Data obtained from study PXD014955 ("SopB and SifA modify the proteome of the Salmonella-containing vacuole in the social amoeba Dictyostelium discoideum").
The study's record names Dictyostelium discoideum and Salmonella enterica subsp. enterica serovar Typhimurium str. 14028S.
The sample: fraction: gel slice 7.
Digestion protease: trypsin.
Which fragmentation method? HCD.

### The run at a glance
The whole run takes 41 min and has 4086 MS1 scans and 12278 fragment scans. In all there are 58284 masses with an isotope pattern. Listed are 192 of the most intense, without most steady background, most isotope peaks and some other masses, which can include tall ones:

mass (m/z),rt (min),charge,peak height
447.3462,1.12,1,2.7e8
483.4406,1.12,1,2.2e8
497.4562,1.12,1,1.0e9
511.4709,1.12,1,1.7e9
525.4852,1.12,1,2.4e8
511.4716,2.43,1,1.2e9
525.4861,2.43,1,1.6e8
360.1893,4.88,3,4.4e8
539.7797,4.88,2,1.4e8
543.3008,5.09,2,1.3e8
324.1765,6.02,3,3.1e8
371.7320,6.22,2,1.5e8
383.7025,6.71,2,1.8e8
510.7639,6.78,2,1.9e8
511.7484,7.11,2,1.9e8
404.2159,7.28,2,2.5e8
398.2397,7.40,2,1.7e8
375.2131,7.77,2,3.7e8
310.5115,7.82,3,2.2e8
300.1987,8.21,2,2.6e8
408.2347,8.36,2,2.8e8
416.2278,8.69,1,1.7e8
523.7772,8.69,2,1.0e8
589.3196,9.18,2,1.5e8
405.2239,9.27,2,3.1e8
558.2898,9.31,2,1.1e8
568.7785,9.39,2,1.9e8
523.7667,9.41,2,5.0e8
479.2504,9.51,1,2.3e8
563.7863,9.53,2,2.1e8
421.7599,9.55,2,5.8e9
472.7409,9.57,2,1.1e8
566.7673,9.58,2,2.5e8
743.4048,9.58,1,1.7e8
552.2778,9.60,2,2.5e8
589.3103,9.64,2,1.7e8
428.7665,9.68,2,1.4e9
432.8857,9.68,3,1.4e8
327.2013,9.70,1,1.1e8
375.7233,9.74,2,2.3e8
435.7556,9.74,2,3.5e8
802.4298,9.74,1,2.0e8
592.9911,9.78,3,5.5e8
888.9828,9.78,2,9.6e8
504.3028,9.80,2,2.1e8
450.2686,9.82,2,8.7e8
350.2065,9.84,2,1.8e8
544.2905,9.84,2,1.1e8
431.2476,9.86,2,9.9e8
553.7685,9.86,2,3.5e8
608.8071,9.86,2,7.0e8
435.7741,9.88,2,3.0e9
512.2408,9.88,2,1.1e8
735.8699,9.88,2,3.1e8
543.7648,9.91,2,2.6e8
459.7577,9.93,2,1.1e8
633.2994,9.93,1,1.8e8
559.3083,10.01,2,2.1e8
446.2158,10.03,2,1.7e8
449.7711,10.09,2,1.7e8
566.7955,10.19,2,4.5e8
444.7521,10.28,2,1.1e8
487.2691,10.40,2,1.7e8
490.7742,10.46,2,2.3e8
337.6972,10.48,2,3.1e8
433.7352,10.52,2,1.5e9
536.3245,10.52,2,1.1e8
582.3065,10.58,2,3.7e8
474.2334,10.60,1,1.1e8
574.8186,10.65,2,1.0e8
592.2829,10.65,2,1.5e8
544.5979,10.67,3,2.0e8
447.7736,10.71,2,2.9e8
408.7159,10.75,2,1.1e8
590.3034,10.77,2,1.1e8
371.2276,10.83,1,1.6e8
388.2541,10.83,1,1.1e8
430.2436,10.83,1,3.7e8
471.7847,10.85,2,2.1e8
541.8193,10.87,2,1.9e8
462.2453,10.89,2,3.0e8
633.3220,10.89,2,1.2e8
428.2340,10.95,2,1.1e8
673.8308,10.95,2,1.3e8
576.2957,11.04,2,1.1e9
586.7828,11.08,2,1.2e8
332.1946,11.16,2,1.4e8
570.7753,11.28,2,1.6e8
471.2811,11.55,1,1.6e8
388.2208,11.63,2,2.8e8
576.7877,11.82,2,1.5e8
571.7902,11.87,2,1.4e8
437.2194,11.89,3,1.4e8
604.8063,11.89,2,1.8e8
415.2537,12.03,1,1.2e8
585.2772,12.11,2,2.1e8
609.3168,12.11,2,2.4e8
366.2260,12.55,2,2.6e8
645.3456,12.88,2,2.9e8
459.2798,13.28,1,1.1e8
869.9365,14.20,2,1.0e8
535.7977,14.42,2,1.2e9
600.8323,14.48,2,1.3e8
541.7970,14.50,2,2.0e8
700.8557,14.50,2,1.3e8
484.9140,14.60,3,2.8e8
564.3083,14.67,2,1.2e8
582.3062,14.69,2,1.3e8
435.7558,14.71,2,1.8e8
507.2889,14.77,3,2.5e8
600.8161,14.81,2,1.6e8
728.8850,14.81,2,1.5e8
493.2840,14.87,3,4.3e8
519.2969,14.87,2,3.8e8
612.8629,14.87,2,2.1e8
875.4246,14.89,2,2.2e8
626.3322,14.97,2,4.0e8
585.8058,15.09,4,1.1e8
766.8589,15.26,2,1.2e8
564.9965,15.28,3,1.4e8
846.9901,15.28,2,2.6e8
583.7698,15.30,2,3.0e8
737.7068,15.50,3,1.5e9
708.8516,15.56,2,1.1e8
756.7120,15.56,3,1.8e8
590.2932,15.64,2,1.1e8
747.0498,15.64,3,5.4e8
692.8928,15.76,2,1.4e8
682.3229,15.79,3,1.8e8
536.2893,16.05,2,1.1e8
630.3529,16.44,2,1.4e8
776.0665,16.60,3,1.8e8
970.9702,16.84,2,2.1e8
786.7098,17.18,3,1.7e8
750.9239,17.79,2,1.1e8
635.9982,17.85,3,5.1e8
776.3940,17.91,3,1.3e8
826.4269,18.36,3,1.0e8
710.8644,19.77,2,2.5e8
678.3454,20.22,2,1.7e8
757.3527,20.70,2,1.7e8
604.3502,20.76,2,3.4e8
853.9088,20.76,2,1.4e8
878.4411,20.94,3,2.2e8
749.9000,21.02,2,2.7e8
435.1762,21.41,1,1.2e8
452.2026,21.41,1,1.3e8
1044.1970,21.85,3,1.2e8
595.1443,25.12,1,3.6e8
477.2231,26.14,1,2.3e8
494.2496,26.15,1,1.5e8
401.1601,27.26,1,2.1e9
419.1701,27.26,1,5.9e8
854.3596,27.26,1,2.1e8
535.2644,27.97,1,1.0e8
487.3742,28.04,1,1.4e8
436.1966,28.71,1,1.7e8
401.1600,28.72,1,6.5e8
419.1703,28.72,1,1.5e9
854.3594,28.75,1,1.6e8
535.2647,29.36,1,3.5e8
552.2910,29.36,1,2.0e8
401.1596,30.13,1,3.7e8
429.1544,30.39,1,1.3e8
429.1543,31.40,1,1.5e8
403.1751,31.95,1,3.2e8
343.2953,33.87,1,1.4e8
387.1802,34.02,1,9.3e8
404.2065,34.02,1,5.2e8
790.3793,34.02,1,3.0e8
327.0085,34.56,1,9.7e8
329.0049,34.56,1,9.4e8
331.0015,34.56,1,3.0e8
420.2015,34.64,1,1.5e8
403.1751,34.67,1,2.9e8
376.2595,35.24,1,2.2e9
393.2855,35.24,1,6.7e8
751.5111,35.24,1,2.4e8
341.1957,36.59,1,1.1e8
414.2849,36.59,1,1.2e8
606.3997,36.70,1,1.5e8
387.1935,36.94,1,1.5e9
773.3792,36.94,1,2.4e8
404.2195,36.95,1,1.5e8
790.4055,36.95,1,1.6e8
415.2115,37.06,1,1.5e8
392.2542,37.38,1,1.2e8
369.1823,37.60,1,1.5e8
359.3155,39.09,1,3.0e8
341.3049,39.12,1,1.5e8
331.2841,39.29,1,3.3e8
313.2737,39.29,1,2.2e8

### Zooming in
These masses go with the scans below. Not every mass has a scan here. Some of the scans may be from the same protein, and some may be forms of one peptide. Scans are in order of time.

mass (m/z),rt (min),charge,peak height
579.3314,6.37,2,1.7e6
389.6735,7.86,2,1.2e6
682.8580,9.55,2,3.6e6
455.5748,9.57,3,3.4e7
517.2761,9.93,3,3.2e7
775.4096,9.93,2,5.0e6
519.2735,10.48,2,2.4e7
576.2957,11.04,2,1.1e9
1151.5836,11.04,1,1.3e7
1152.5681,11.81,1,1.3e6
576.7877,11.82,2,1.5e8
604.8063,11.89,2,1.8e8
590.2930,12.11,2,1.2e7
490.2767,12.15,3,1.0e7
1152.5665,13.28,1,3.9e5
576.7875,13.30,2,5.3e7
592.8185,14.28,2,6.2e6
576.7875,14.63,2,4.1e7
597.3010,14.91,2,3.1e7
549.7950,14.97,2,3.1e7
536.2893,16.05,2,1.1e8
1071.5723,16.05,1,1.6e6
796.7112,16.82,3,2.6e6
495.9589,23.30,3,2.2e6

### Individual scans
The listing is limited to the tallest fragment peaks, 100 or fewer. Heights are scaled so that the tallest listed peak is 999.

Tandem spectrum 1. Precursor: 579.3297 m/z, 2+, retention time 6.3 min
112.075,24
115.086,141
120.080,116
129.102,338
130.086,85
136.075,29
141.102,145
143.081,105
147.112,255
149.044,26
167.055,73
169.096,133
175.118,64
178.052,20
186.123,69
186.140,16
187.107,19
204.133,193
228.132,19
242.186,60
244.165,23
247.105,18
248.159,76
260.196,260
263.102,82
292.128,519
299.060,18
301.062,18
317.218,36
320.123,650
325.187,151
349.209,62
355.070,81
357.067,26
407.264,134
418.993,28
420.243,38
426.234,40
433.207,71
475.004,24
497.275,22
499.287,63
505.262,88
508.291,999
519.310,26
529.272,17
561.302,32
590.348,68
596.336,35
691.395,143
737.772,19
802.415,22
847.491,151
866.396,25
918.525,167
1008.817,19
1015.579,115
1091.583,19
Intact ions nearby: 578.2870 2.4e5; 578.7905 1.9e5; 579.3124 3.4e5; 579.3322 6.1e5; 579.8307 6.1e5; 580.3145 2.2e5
Ranked matches:
1. AAPAK[Formyl]TAVATTK | probable, 90%
Protein: Large ribosomal subunit protein eL8 (rpl7a, Q54ZD1)
Fragment ions:
a2 115.086
y1-H2O 129.102
y1-NH3 130.086
b2 143.081
y1 147.112
y2 248.159
int PAK[Formyl] 325.187
y3 349.209
y4 420.243
int PAK[Formyl]T 426.234
b11-H2O^2 497.275
y10-H2O^2 499.287
y10^2 508.291
y5 519.310
y6 590.348
int PAK[Formyl]TAV 596.336
y7 691.395
y8 847.491
y9 918.525
y10 1015.579

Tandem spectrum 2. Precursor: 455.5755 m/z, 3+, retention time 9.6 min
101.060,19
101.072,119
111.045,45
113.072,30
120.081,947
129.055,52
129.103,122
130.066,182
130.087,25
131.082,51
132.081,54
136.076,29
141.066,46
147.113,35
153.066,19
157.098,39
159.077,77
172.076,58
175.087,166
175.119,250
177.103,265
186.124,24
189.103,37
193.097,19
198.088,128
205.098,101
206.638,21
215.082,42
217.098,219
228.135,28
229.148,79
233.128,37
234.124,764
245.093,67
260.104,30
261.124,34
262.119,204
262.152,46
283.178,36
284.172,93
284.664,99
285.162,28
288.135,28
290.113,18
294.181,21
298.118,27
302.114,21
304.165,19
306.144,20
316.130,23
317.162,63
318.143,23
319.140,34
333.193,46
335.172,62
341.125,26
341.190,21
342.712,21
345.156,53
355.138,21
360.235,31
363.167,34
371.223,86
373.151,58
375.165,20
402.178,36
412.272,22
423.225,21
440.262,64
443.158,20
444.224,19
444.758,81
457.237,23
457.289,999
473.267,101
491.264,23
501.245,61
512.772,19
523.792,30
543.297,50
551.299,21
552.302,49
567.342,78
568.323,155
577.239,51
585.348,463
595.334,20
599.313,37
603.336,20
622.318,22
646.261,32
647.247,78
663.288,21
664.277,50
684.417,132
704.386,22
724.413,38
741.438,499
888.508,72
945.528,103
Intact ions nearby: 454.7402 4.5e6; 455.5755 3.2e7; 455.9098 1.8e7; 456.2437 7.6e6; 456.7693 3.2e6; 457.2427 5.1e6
Ranked matches:
1. NFGTGFGVQPK[Carbamidomethyl]R | probable, 90%
Protein: Large ribosomal subunit protein eL8 (rpl7a, Q54ZD1)
Fragment ions:
Imm-Q 101.072
Imm-F 120.081
int GV-CO 129.103
int GT-CO 131.082
int GT-H2O 141.066
int GV 157.098
int GT 159.077
y1 175.119
int FG-CO 177.103
int FG 205.098
int VQ 228.135
y3^2 229.148
a2 234.124
b2-NH3 245.093
b2 262.119
int PK[Carbamidomethyl] 283.178
y4-NH3^2 284.664
int FGT-H2O 288.135
b3-NH3 302.114
int FGV 304.165
int FGT 306.144
b3 319.140
y5^2 342.712
y2 360.235
int FGTG 363.167
y6^2 371.223
b4-H2O 402.178
y3-NH3 440.262
y7^2 444.758
y3 457.289
y8^2 473.267
y9^2 523.792
y10-H2O^2 543.297
y10^2 552.302
y4-NH3 568.323
y4 585.348
b7-H2O 663.288
b7-NH3 664.277
y5 684.417
y6-NH3 724.413
y6 741.438
y7 888.508
y8 945.528

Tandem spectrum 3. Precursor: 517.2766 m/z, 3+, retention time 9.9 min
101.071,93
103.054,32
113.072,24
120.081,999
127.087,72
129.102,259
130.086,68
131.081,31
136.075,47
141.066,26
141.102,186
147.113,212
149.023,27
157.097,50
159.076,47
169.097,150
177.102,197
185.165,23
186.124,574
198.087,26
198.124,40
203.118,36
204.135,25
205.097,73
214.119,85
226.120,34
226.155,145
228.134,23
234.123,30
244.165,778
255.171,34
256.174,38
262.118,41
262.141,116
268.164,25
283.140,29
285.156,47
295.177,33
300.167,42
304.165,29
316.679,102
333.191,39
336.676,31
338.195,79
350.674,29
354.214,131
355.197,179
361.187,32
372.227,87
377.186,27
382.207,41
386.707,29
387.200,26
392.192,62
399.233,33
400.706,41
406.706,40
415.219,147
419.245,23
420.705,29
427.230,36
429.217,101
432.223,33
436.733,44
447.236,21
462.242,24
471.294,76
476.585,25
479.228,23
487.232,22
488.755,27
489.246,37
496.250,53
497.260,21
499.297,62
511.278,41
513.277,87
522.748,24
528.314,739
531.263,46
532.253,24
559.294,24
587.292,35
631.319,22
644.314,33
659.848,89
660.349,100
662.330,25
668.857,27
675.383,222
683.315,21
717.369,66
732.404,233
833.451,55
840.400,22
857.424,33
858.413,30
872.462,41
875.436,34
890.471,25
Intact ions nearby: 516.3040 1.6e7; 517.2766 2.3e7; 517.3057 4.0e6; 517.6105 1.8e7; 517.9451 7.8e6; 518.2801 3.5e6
Ranked matches:
1. NVK[Carbamidomethyl]NFGTGFGVQPK | favoured, 70%
2. [Carbamidomethyl]-NVKNFGTGFGVQPK | outside chance, 15%
Too few site-determining ions to place the modification firmly.
Protein: Large ribosomal subunit protein eL8 (rpl7a, Q54ZD1)
Fragment ions under the best match:
Imm-Q 101.071
Imm-F 120.081
y1-H2O 129.102
y1-NH3 130.086
int GT-CO 131.081
int GT-H2O 141.066
y1 147.113
int GV 157.097
int GT 159.076
int FG-CO 177.102
a2 186.124
int QP-CO 198.124
int FG 205.097
b2 214.119
int QP 226.120
y2-H2O 226.155
int VQ 228.134
int NF-CO 234.123
y2 244.165
int NF 262.118
int GVQ 285.156
int K[Carbamidomethyl]N 300.167
int FGV 304.165
y6^2 338.195
b6-NH3^2 350.674
y3-H2O 354.214
y3-NH3 355.197
int GFGV 361.187
y3 372.227
b3-NH3 382.207
b3 399.233
b7-H2O^2 400.706
b8-H2O^2 429.217
int FGVQ 432.223
y9-H2O^2 436.733
int K[Carbamidomethyl]NF 447.236
y4 471.294
b4-NH3 496.250
prec-H2O^3 511.278
b4 513.277
y5 528.314
b10-H2O^2 531.263
y12-H2O^2 659.848
b5 660.349
y12^2 668.857
y6 675.383
b6 717.369
y7 732.404
y8 833.451
b8-H2O 857.424
b8-NH3 858.413
y9-H2O 872.462
b8 875.436
y9 890.471

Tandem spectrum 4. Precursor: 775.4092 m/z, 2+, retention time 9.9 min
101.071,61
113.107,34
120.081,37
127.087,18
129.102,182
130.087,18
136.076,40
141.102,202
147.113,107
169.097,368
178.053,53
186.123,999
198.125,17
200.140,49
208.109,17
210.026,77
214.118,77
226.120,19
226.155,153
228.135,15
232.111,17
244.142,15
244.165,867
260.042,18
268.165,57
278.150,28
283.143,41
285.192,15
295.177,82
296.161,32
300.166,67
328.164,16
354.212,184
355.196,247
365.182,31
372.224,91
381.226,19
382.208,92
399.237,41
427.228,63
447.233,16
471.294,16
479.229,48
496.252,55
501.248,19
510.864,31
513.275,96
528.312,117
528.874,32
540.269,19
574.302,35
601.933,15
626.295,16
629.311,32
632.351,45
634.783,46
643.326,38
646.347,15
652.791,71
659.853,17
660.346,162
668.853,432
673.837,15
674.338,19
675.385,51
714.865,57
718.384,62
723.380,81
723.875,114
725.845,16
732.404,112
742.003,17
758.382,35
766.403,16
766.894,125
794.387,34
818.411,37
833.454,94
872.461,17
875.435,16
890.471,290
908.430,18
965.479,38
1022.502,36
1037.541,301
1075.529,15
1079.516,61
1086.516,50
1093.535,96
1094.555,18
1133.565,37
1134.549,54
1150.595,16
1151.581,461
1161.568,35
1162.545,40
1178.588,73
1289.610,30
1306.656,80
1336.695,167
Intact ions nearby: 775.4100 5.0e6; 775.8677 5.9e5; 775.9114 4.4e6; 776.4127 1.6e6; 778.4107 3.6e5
Ranked matches:
1. NVK[Carbamidomethyl]NFGTGFGVQPK | probable, 90%
Protein: Large ribosomal subunit protein eL8 (rpl7a, Q54ZD1)
Fragment ions:
Imm-Q 101.071
Imm-F 120.081
y1-H2O 129.102
y1-NH3 130.087
y1 147.113
a2 186.123
int QP-CO 198.125
int VQ-CO 200.140
b2 214.118
int QP 226.120
y2-H2O 226.155
int VQ 228.135
y2 244.165
int VK[Carbamidomethyl] 285.192
int K[Carbamidomethyl]N 300.166
y3-H2O 354.212
y3-NH3 355.196
y3 372.224
b3-H2O 381.226
b3-NH3 382.208
b3 399.237
int K[Carbamidomethyl]NF 447.233
y4 471.294
b4-NH3 496.252
b4 513.275
y5 528.312
b10^2 540.269
a5 632.351
b5-NH3 643.326
y12-H2O^2 659.853
b5 660.346
y12^2 668.853
y6 675.385
y13^2 718.384
y7 732.404
prec-H2O^2 766.403
prec-NH3^2 766.894
b7 818.411
y8 833.454
y9-H2O 872.461
b8 875.435
y9 890.471
b9 1022.502
y10 1037.541
b10 1079.516
y11-H2O 1133.565
y11-NH3 1134.549
a11 1150.595
y11 1151.581
b11-NH3 1161.568
b11 1178.588
b12-NH3 1289.610
b12 1306.656
y12 1336.695

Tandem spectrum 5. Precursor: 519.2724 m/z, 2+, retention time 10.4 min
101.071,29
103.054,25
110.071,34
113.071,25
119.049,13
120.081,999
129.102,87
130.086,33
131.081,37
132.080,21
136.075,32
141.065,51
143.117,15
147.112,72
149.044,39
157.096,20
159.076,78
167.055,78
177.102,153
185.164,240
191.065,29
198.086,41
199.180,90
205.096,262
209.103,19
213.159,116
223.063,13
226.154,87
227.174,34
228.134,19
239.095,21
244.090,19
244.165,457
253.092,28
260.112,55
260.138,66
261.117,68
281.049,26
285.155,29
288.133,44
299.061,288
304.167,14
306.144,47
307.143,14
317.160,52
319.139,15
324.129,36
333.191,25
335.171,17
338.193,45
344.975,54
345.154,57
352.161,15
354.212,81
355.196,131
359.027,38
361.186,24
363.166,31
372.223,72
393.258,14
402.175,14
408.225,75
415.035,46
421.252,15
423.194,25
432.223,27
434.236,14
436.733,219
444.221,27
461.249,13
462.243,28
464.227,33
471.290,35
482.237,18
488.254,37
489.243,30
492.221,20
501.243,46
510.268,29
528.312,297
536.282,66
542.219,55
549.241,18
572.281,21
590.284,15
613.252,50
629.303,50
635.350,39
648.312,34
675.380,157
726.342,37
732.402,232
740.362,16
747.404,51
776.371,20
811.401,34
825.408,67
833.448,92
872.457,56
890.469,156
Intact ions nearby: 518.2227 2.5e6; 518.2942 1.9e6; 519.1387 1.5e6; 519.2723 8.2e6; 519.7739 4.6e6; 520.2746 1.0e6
Compared with scan 4, the neutral mass is about 512.27 Da lighter. Recurring here: scan 4's y2, y3, y4, y5, y6, y7, y8 and y9. Moved by the same mass: that scan's b7 to 306.144 (b3 here), b8 to 363.166 (b4 here).
Ranked matches:
1. FGTGFGVQPK | secure, 99%
Protein: Large ribosomal subunit protein eL8 (rpl7a, Q54ZD1)
Fragment ions:
Imm-Q 101.071
Imm-F 120.081
y1-H2O 129.102
y1-NH3 130.086
int GT-CO 131.081
int GT-H2O 141.065
y1 147.112
int GV 157.096
int GT 159.076
a2 177.102
b2 205.096
y2-H2O 226.154
int VQ 228.134
y2 244.165
int GVQ 285.155
b3-H2O 288.133
int FGV 304.167
b3 306.144
a4 335.171
y6^2 338.193
b4-H2O 345.154
y3-H2O 354.212
y3-NH3 355.196
int GFGV 361.186
b4 363.166
y3 372.223
y8-H2O^2 408.225
int FGVQ 432.223
y9-H2O^2 436.733
y4 471.290
b5-H2O 492.221
prec-H2O^2 510.268
y5 528.312
b6-H2O 549.241
b7-H2O 648.312
y6 675.380
y7 732.402
b8-H2O 776.371
y8 833.448
y9-H2O 872.457
y9 890.469

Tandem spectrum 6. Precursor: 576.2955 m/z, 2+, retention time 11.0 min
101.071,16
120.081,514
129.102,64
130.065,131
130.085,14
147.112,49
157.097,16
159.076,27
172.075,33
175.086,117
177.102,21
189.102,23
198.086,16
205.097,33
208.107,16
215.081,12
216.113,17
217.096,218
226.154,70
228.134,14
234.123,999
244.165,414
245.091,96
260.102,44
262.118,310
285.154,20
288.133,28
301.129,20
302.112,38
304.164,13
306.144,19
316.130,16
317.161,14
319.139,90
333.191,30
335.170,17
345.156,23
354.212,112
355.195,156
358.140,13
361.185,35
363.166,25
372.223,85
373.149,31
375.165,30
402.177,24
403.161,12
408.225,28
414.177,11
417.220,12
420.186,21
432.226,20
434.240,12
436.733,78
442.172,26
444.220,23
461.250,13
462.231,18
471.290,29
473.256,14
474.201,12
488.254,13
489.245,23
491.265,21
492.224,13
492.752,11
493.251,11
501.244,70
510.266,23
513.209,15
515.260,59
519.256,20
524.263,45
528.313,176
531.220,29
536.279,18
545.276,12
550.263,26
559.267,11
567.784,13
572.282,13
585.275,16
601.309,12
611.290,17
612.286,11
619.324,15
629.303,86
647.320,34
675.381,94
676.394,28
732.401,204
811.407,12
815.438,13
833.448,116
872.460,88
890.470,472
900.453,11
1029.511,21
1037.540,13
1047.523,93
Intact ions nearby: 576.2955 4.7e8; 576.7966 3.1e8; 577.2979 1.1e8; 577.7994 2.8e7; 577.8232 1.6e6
Relative to scan 5, this peptide measures about 114.05 Da heavier. The peaks in common include that scan's y2, y3, y4, y5, y6, y7, y8 and y9. Moved by the same mass: scan 5's b2 to 319.139 (b3 here), b3 to 420.186 (b4 here).
Ranked matches:
1. NFGTGFGVQPK | secure, 99%
Protein: Large ribosomal subunit protein eL8 (rpl7a, Q54ZD1)
Fragment ions:
Imm-Q 101.071
Imm-F 120.081
y1-H2O 129.102
y1-NH3 130.085
y1 147.112
int GV 157.097
int GT 159.076
int FG-CO 177.102
int FG 205.097
y2-H2O 226.154
int VQ 228.134
a2 234.123
y2 244.165
b2-NH3 245.091
b2 262.118
int GVQ 285.154
int FGT-H2O 288.133
b3-H2O 301.129
b3-NH3 302.112
int FGV 304.164
int FGT 306.144
b3 319.139
y3-H2O 354.212
y3-NH3 355.195
int GFGV 361.185
int FGTG 363.166
y3 372.223
b4-H2O 402.177
b4-NH3 403.161
y8-H2O^2 408.225
b4 420.186
int FGVQ 432.226
y9-H2O^2 436.733
y4 471.290
y10-H2O^2 510.266
y5 528.313
prec-NH3^2 567.784
y6 675.381
y7 732.401
y8-H2O 815.438
y8 833.448
y9-H2O 872.460
y9 890.470
y10 1037.540

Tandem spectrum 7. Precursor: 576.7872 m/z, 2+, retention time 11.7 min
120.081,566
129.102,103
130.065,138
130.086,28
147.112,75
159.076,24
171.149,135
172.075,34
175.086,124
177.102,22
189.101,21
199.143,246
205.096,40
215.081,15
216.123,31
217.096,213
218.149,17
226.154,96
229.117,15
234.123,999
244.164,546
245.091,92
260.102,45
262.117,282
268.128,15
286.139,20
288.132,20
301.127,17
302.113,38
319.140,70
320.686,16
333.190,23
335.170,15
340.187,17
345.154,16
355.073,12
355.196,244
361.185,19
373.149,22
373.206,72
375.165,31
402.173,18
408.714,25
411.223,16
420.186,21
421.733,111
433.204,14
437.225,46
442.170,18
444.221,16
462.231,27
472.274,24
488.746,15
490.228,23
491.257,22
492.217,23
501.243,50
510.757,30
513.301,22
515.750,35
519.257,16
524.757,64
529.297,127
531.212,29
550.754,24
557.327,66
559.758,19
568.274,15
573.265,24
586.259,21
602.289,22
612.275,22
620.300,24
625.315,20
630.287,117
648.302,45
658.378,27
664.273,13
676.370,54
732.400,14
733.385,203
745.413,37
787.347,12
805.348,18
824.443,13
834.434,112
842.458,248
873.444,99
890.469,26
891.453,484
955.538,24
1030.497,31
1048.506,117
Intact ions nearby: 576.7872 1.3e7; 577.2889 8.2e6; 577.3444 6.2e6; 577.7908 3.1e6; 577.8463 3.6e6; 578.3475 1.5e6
Compared with scan 6, this peptide measures about 0.98 Da heavier. Recurring here: that scan's b2, b3, b4, y1 and y2. Moved by the same mass: that scan's y3 to 373.206, y4 to 472.274, y5 to 529.297, y6 to 676.370, y7 to 733.385.
Ranked matches:
1. NFGTGFGVQ[Deamidated]PK | secure, 99%
Protein: Large ribosomal subunit protein eL8 (rpl7a, Q54ZD1)
Fragment ions:
Imm-F 120.081
y1-H2O 129.102
y1-NH3 130.086
y1 147.112
int GT 159.076
int FG-CO 177.102
int FG 205.096
y2-H2O 226.154
int VQ[Deamidated] 229.117
a2 234.123
y2 244.164
b2-NH3 245.091
b2 262.117
int GVQ[Deamidated] 286.139
b3-H2O 301.127
b3-NH3 302.113
b3 319.140
y3-H2O 355.196
int GFGV 361.185
y3 373.206
b4-H2O 402.173
y8-H2O^2 408.714
b4 420.186
int FGVQ[Deamidated] 433.204
y9-H2O^2 437.225
y4 472.274
y10-H2O^2 510.757
y5 529.297
prec-NH3^2 568.274
b7-NH3 664.273
y6 676.370
y7 733.385
y8 834.434
y9-H2O 873.444
y9 891.453

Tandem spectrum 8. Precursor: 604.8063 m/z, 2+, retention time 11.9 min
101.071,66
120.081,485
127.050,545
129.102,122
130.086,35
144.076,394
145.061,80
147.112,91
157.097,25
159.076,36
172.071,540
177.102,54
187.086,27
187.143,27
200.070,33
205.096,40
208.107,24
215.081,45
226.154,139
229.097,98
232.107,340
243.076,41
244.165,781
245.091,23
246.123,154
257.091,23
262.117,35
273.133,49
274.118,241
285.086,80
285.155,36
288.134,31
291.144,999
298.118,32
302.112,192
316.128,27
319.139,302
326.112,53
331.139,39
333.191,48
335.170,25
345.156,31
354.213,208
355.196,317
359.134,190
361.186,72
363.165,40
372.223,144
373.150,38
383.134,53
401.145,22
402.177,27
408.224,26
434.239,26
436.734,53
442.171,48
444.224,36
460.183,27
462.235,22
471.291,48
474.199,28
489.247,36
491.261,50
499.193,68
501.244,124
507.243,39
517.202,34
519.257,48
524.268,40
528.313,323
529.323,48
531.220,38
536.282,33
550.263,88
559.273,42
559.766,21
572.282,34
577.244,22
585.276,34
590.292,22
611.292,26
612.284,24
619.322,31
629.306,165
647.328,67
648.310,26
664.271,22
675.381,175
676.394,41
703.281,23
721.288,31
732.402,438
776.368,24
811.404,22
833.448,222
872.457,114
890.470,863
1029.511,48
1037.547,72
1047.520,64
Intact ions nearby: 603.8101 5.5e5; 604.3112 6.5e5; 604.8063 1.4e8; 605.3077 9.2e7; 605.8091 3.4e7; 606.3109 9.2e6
Relative to scan 6, this peptide measures about 57.02 Da heavier. The peaks in common include that scan's y3, y4, y5, y6, y7, y8, y9 and y10. Moved by the same mass: that scan's b2 to 319.139.
Ranked matches:
1. [Carbamidomethyl]-NFGTGFGVQPK | uncertain, 55%
2. anything else | uncertain, 45%
Protein: Large ribosomal subunit protein eL8 (rpl7a, Q54ZD1), if the peptide is right
Fragment ions:
Imm-Q 101.071
Imm-F 120.081
y1-H2O 129.102
y1-NH3 130.086
a1 144.076
y1 147.112
int GV 157.097
int GT 159.076
b1 172.071
int FG-CO 177.102
int FG 205.096
y2-H2O 226.154
y2 244.165
int GFG 262.117
int GVQ 285.155
a2 291.144
b2-NH3 302.112
b2 319.139
y3-H2O 354.213
y3-NH3 355.196
b3-NH3 359.134
int GFGV 361.186
int FGTG 363.165
y3 372.223
y8-H2O^2 408.224
y9-H2O^2 436.734
b4-NH3 460.183
y4 471.291
b5-NH3 517.202
y5 528.313
b6-NH3 664.271
y6 675.381
b7-NH3 721.288
y7 732.402
y8 833.448
y9-H2O 872.457
y9 890.470
y10 1037.547

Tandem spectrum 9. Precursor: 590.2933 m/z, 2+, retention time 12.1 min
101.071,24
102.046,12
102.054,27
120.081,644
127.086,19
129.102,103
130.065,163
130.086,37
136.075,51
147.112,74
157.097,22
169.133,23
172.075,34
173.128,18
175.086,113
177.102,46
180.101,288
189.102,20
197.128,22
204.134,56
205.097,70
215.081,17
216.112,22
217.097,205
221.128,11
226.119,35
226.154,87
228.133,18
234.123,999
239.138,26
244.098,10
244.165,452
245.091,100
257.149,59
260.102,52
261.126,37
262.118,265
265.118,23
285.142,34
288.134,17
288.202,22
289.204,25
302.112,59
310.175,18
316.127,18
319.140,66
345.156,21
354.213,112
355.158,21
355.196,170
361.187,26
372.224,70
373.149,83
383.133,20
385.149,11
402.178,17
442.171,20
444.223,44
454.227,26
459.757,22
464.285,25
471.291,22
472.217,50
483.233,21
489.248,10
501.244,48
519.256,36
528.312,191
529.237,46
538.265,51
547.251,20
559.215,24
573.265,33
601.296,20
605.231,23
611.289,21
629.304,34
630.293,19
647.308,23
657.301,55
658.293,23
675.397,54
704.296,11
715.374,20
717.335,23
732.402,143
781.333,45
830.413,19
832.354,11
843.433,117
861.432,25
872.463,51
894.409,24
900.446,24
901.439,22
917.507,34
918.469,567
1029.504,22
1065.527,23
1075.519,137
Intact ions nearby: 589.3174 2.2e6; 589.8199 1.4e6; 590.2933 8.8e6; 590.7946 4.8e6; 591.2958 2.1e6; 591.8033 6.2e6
Relative to scan 6, the neutral mass is about 28.00 Da heavier. Recurring here: that scan's b2, b3, y1, y2, y3, y4, y5 and y7. Shifted by that mass: scan 6's y9 to 918.469, y10 to 1065.527.
Ranked matches:
1. NFGT[Formyl]GFGVQPK | probable, 90%
Protein: Large ribosomal subunit protein eL8 (rpl7a, Q54ZD1)
Fragment ions:
Imm-Q 101.071
Imm-F 120.081
y1-H2O 129.102
y1-NH3 130.086
y1 147.112
int GV 157.097
int FG-CO 177.102
int FG 205.097
int QP 226.119
y2-H2O 226.154
int VQ 228.133
a2 234.123
y2 244.165
b2-NH3 245.091
b2 262.118
b3-NH3 302.112
b3 319.140
y3-H2O 354.213
y3-NH3 355.196
int GFGV 361.187
y3 372.224
y4 471.291
y5 528.312
y7-NH3 715.374
y7 732.402
y8-H2O 843.433
y9-H2O 900.446
y9-NH3 901.439
y9 918.469
y10 1065.527

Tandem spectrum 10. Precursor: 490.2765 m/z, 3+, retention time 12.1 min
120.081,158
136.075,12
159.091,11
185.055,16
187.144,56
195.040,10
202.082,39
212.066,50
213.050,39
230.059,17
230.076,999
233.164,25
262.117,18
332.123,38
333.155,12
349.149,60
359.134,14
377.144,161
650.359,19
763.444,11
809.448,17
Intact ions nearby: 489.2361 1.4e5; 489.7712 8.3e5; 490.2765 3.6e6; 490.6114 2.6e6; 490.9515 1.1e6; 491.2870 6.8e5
Ranked matches:
1. TLFNALYTK[Carbamidomethyl]NVK | outside chance, 25%
2. [Carbamidomethyl]-TLFNALYTKNVK | outside chance, 10%
3. anything else | favoured, 65%
Too few site-determining ions to place the modification firmly.
Protein: Large ribosomal subunit protein eL8 (rpl7a, Q54ZD1), if the peptide is right
Fragment ions under the best match:
Imm-F 120.081
Imm-Y 136.075
a2 187.144
y6 809.448

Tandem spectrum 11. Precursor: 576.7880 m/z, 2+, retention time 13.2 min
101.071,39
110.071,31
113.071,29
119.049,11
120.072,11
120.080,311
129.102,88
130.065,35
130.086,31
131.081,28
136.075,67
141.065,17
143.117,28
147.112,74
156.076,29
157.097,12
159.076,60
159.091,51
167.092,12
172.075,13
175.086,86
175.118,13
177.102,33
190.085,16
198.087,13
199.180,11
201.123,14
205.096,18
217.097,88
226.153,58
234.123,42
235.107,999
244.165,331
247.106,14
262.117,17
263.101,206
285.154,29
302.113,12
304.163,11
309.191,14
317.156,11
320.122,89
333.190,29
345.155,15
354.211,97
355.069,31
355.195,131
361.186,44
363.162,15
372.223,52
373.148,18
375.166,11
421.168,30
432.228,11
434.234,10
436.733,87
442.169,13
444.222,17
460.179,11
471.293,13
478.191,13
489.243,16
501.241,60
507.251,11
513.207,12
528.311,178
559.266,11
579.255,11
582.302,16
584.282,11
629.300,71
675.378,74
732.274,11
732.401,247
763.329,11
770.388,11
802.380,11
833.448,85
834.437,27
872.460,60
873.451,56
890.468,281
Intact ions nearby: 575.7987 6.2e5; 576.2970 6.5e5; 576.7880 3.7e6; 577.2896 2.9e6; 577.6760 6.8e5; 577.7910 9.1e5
Against scan 6, the neutral mass is about 0.99 Da heavier. Recurring here: that scan's y2, y3, y4, y5, y6, y7, y8 and y9. Shifted by that mass: scan 6's b2 to 263.101, b3 to 320.122, b4 to 421.168.
Ranked matches:
1. N[Deamidated]FGTGFGVQPK | secure, 98%
Protein: Large ribosomal subunit protein eL8 (rpl7a, Q54ZD1)
Fragment ions:
Imm-Q 101.071
Imm-F 120.080
y1-H2O 129.102
y1-NH3 130.086
int GT-CO 131.081
int GT-H2O 141.065
y1 147.112
int GV 157.097
int GT 159.076
int FG-CO 177.102
int FG 205.096
y2-H2O 226.153
a2 235.107
y2 244.165
int GFG 262.117
b2 263.101
int GVQ 285.154
b3-H2O 302.113
int FGV 304.163
b3 320.122
y3-H2O 354.211
y3-NH3 355.195
int GFGV 361.186
int FGTG 363.162
y3 372.223
b4 421.168
y9-H2O^2 436.733
b5-H2O 460.179
y4 471.293
b5 478.191
y5 528.311
y6 675.378
y7 732.401
y8 833.448
y9-H2O 872.460
y9 890.468

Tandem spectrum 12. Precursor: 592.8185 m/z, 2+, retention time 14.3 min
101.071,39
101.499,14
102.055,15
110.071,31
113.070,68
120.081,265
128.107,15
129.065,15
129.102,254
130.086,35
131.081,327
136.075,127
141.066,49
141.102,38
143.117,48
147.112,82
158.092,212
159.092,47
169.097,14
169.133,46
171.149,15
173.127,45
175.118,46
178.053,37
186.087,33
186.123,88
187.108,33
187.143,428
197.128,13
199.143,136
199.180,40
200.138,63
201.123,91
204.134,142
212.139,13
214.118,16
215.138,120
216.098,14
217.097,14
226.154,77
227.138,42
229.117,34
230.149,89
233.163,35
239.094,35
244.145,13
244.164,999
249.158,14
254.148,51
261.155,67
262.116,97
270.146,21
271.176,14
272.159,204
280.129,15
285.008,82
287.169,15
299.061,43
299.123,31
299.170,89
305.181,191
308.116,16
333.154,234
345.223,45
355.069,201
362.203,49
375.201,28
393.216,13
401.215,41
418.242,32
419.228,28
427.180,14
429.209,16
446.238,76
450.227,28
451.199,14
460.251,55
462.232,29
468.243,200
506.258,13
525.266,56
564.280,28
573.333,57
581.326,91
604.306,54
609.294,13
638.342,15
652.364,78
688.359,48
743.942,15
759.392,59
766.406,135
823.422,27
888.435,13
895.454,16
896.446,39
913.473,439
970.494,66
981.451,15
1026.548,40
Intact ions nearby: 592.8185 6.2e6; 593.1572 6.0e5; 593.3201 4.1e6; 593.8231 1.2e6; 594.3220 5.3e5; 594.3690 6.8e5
Ranked matches:
1. TLFNALYTKN | favoured, 65%
2. anything else | outside chance, 35%
Protein: Large ribosomal subunit protein eL8 (rpl7a, Q54ZD1), if the peptide is right
Fragment ions:
Imm-F 120.081
Imm-Y 136.075
a2 187.143
b2-H2O 197.128
b2 215.138
y2 261.155
b3 362.203
y4 525.266
y5 638.342
b7 823.422
y8 970.494

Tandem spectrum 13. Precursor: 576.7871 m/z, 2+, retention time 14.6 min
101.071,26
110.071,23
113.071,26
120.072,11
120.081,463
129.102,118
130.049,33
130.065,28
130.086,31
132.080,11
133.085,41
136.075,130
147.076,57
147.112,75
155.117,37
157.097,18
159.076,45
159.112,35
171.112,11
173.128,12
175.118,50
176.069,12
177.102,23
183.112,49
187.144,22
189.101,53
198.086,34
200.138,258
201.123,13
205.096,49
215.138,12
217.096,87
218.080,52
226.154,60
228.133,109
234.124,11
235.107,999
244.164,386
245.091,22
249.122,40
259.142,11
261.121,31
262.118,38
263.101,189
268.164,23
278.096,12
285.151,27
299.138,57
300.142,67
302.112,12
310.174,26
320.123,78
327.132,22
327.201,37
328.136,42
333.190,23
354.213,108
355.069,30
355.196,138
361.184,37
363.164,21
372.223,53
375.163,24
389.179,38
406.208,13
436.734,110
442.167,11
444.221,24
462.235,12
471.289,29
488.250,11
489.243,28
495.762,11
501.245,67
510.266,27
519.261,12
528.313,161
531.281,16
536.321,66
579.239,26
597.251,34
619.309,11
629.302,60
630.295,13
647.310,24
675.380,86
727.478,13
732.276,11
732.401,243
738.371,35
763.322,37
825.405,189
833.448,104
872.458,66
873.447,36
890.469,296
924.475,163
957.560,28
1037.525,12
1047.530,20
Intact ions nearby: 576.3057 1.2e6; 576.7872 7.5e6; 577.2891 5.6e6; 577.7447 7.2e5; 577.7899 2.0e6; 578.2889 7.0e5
The same precursor as scan 11. Shared peaks include scan 11's y2, y3, y4, y5, y6, y7, y8 and y9.
Ranked matches:
1. N[Deamidated]FGTGFGVQPK | secure, 98%
Protein: Large ribosomal subunit protein eL8 (rpl7a, Q54ZD1)
Fragment ions:
Imm-Q 101.071
Imm-F 120.081
y1-H2O 129.102
y1-NH3 130.086
y1 147.112
int GV 157.097
int GT 159.076
int FG-CO 177.102
int VQ-CO 200.138
int FG 205.096
y2-H2O 226.154
int VQ 228.133
a2 235.107
y2 244.164
b2-H2O 245.091
int GFG 262.118
b2 263.101
b3-H2O 302.112
b3 320.123
y3-H2O 354.213
y3-NH3 355.196
int GFGV 361.184
int FGTG 363.164
y3 372.223
y9-H2O^2 436.734
y4 471.289
y10-H2O^2 510.266
y5 528.313
y6 675.380
y7 732.401
y8 833.448
y9-H2O 872.458
y9-NH3 873.447
y9 890.469

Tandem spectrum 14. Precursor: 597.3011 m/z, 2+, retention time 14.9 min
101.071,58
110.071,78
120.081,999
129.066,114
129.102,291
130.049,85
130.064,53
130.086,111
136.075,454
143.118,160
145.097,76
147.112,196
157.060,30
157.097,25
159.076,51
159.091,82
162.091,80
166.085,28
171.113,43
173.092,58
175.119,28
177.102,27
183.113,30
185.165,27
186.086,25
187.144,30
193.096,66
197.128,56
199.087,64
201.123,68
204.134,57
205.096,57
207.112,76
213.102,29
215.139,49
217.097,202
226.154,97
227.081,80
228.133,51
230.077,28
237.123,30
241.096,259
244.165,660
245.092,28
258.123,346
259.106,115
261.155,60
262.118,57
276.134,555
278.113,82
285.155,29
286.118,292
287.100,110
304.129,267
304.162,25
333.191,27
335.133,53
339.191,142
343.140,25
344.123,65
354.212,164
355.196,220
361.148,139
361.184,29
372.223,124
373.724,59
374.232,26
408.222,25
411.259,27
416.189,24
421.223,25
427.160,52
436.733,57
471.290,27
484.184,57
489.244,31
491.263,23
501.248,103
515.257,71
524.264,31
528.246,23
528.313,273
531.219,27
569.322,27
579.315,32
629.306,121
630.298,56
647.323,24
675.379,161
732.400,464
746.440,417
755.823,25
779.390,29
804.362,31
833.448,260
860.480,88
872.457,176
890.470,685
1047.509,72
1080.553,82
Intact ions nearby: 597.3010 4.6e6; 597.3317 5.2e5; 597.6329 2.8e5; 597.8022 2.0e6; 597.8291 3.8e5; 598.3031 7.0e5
Relative to scan 6, this peptide measures about 42.01 Da heavier. The peaks in common include scan 6's y2, y3, y4, y5, y6, y7, y8 and y9. Moved by the same mass: that scan's b2 to 304.129, b3 to 361.148.
Ranked matches:
1. [Acetyl]-NFGTGFGVQPK | favoured, 65%
2. anything else | outside chance, 35%
Protein: Large ribosomal subunit protein eL8 (rpl7a, Q54ZD1), if the peptide is right
Fragment ions:
Imm-Q 101.071
Imm-F 120.081
a1 129.066
y1-H2O 129.102
y1-NH3 130.086
y1 147.112
b1 157.060
int GV 157.097
int GT 159.076
int FG-CO 177.102
int FG 205.096
y2-H2O 226.154
int VQ 228.133
y2 244.165
int GFG 262.118
a2 276.134
int GVQ 285.155
b2-H2O 286.118
b2-NH3 287.100
b2 304.129
int FGV 304.162
b3-H2O 343.140
b3-NH3 344.123
y3-H2O 354.212
y3-NH3 355.196
b3 361.148
int GFGV 361.184
y3 372.223
y8-H2O^2 408.222
y9-H2O^2 436.733
y4 471.290
y5 528.313
y6 675.379
y7 732.400
b8-H2O 804.362
y8 833.448
y9-H2O 872.457
y9 890.470

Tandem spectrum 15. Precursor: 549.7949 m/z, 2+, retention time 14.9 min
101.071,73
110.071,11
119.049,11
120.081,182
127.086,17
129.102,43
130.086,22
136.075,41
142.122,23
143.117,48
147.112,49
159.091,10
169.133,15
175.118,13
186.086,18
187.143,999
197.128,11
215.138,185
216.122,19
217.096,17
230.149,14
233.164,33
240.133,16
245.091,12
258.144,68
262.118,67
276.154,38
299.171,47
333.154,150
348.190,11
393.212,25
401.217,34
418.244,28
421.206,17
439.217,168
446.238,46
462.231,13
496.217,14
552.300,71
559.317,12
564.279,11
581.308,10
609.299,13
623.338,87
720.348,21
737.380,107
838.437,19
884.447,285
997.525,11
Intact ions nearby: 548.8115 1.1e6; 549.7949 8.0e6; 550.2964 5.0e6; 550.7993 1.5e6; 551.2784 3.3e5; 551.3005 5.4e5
Ranked matches:
1. TLFNALYT[Formyl]K | probable, 90%
Protein: Large ribosomal subunit protein eL8 (rpl7a, Q54ZD1)
Fragment ions:
Imm-F 120.081
y1-H2O 129.102
y1-NH3 130.086
Imm-Y 136.075
y1 147.112
int NA 186.086
a2 187.143
b2-H2O 197.128
b2 215.138
y2-H2O 258.144
int FN 262.118
y2 276.154
int NAL 299.171
int FNA 333.154
int ALY 348.190
y3-H2O 421.206
y3 439.217
int LFNA 446.238
int NALY 462.231
y4 552.300
y5 623.338
y6-NH3 720.348
y6 737.380
y7 884.447
y8 997.525

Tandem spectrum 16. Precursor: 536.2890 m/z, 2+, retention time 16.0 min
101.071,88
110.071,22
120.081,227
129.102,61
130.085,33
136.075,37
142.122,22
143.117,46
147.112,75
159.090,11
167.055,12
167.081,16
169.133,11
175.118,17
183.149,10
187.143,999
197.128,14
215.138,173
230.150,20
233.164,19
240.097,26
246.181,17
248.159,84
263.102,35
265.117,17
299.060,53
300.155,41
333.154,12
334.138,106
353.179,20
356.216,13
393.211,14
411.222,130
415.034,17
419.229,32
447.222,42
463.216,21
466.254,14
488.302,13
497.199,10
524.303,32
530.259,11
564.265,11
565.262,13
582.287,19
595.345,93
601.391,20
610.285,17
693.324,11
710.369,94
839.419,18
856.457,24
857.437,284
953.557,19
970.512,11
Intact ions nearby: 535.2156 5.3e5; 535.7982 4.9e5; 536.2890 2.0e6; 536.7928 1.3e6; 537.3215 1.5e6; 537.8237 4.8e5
Compared with scan 15, the neutral mass is about 27.01 Da lighter. The peaks in common include that scan's b2 and y1. Moved by the same mass: scan 15's y6 to 710.369, y7 to 857.437, y8 to 970.512.
Ranked matches:
1. TLFN[Deamidated]ALYTK | secure, 99%
Protein: Large ribosomal subunit protein eL8 (rpl7a, Q54ZD1)
Fragment ions:
Imm-F 120.081
y1-H2O 129.102
y1-NH3 130.085
Imm-Y 136.075
y1 147.112
a2 187.143
b2-H2O 197.128
b2 215.138
y2-H2O 230.150
y2 248.159
int FN[Deamidated] 263.102
int YT 265.117
int N[Deamidated]AL 300.155
int FN[Deamidated]A 334.138
y3-H2O 393.211
y3 411.222
int LFN[Deamidated]A 447.222
int N[Deamidated]ALY 463.216
y4 524.303
b5-H2O 530.259
y5 595.345
y6 710.369
y7-H2O 839.419
y7 857.437
y8 970.512

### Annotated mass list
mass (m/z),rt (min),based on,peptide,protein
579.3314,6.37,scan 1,AAPAK[Formyl]TAVATTK,rpl7a
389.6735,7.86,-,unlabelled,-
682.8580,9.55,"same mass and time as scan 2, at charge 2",NFGTGFGVQPK[Carbamidomethyl]R,rpl7a
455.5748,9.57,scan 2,NFGTGFGVQPK[Carbamidomethyl]R,rpl7a
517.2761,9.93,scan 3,NVK[Carbamidomethyl]NFGTGFGVQPK (site uncertain),rpl7a
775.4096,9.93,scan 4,NVK[Carbamidomethyl]NFGTGFGVQPK,rpl7a
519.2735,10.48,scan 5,FGTGFGVQPK,rpl7a
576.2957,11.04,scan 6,NFGTGFGVQPK,rpl7a
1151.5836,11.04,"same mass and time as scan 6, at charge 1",NFGTGFGVQPK,rpl7a
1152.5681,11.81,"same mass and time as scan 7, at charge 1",NFGTGFGVQ[Deamidated]PK,rpl7a
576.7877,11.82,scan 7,NFGTGFGVQ[Deamidated]PK,rpl7a
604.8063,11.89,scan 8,[Carbamidomethyl]-NFGTGFGVQPK (uncertain),"rpl7a, if the peptide is right"
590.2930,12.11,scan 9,NFGT[Formyl]GFGVQPK,rpl7a
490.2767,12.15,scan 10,TLFNALYTK[Carbamidomethyl]NVK (only a guess),"rpl7a, if the peptide is right"
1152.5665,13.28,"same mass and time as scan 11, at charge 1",N[Deamidated]FGTGFGVQPK,rpl7a
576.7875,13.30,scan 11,N[Deamidated]FGTGFGVQPK,rpl7a
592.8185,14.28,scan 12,TLFNALYTKN (uncertain),"rpl7a, if the peptide is right"
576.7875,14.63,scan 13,N[Deamidated]FGTGFGVQPK,rpl7a
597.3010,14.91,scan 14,[Acetyl]-NFGTGFGVQPK (uncertain),"rpl7a, if the peptide is right"
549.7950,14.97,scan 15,TLFNALYT[Formyl]K,rpl7a
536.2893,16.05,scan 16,TLFN[Deamidated]ALYTK,rpl7a
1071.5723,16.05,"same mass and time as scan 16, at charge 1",TLFN[Deamidated]ALYTK,rpl7a
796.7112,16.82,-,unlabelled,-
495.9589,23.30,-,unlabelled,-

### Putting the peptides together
- Scans 1, 2, 3, 4, 5, 6, 7, 9, 11, 13, 15 and 16: 6 peptides of Large ribosomal subunit protein eL8 (rpl7a, Q54ZD1). These scans cover residues 14-25 and 41-64 of its 285 residues. Scans 8, 10, 12 and 14 may belong here too.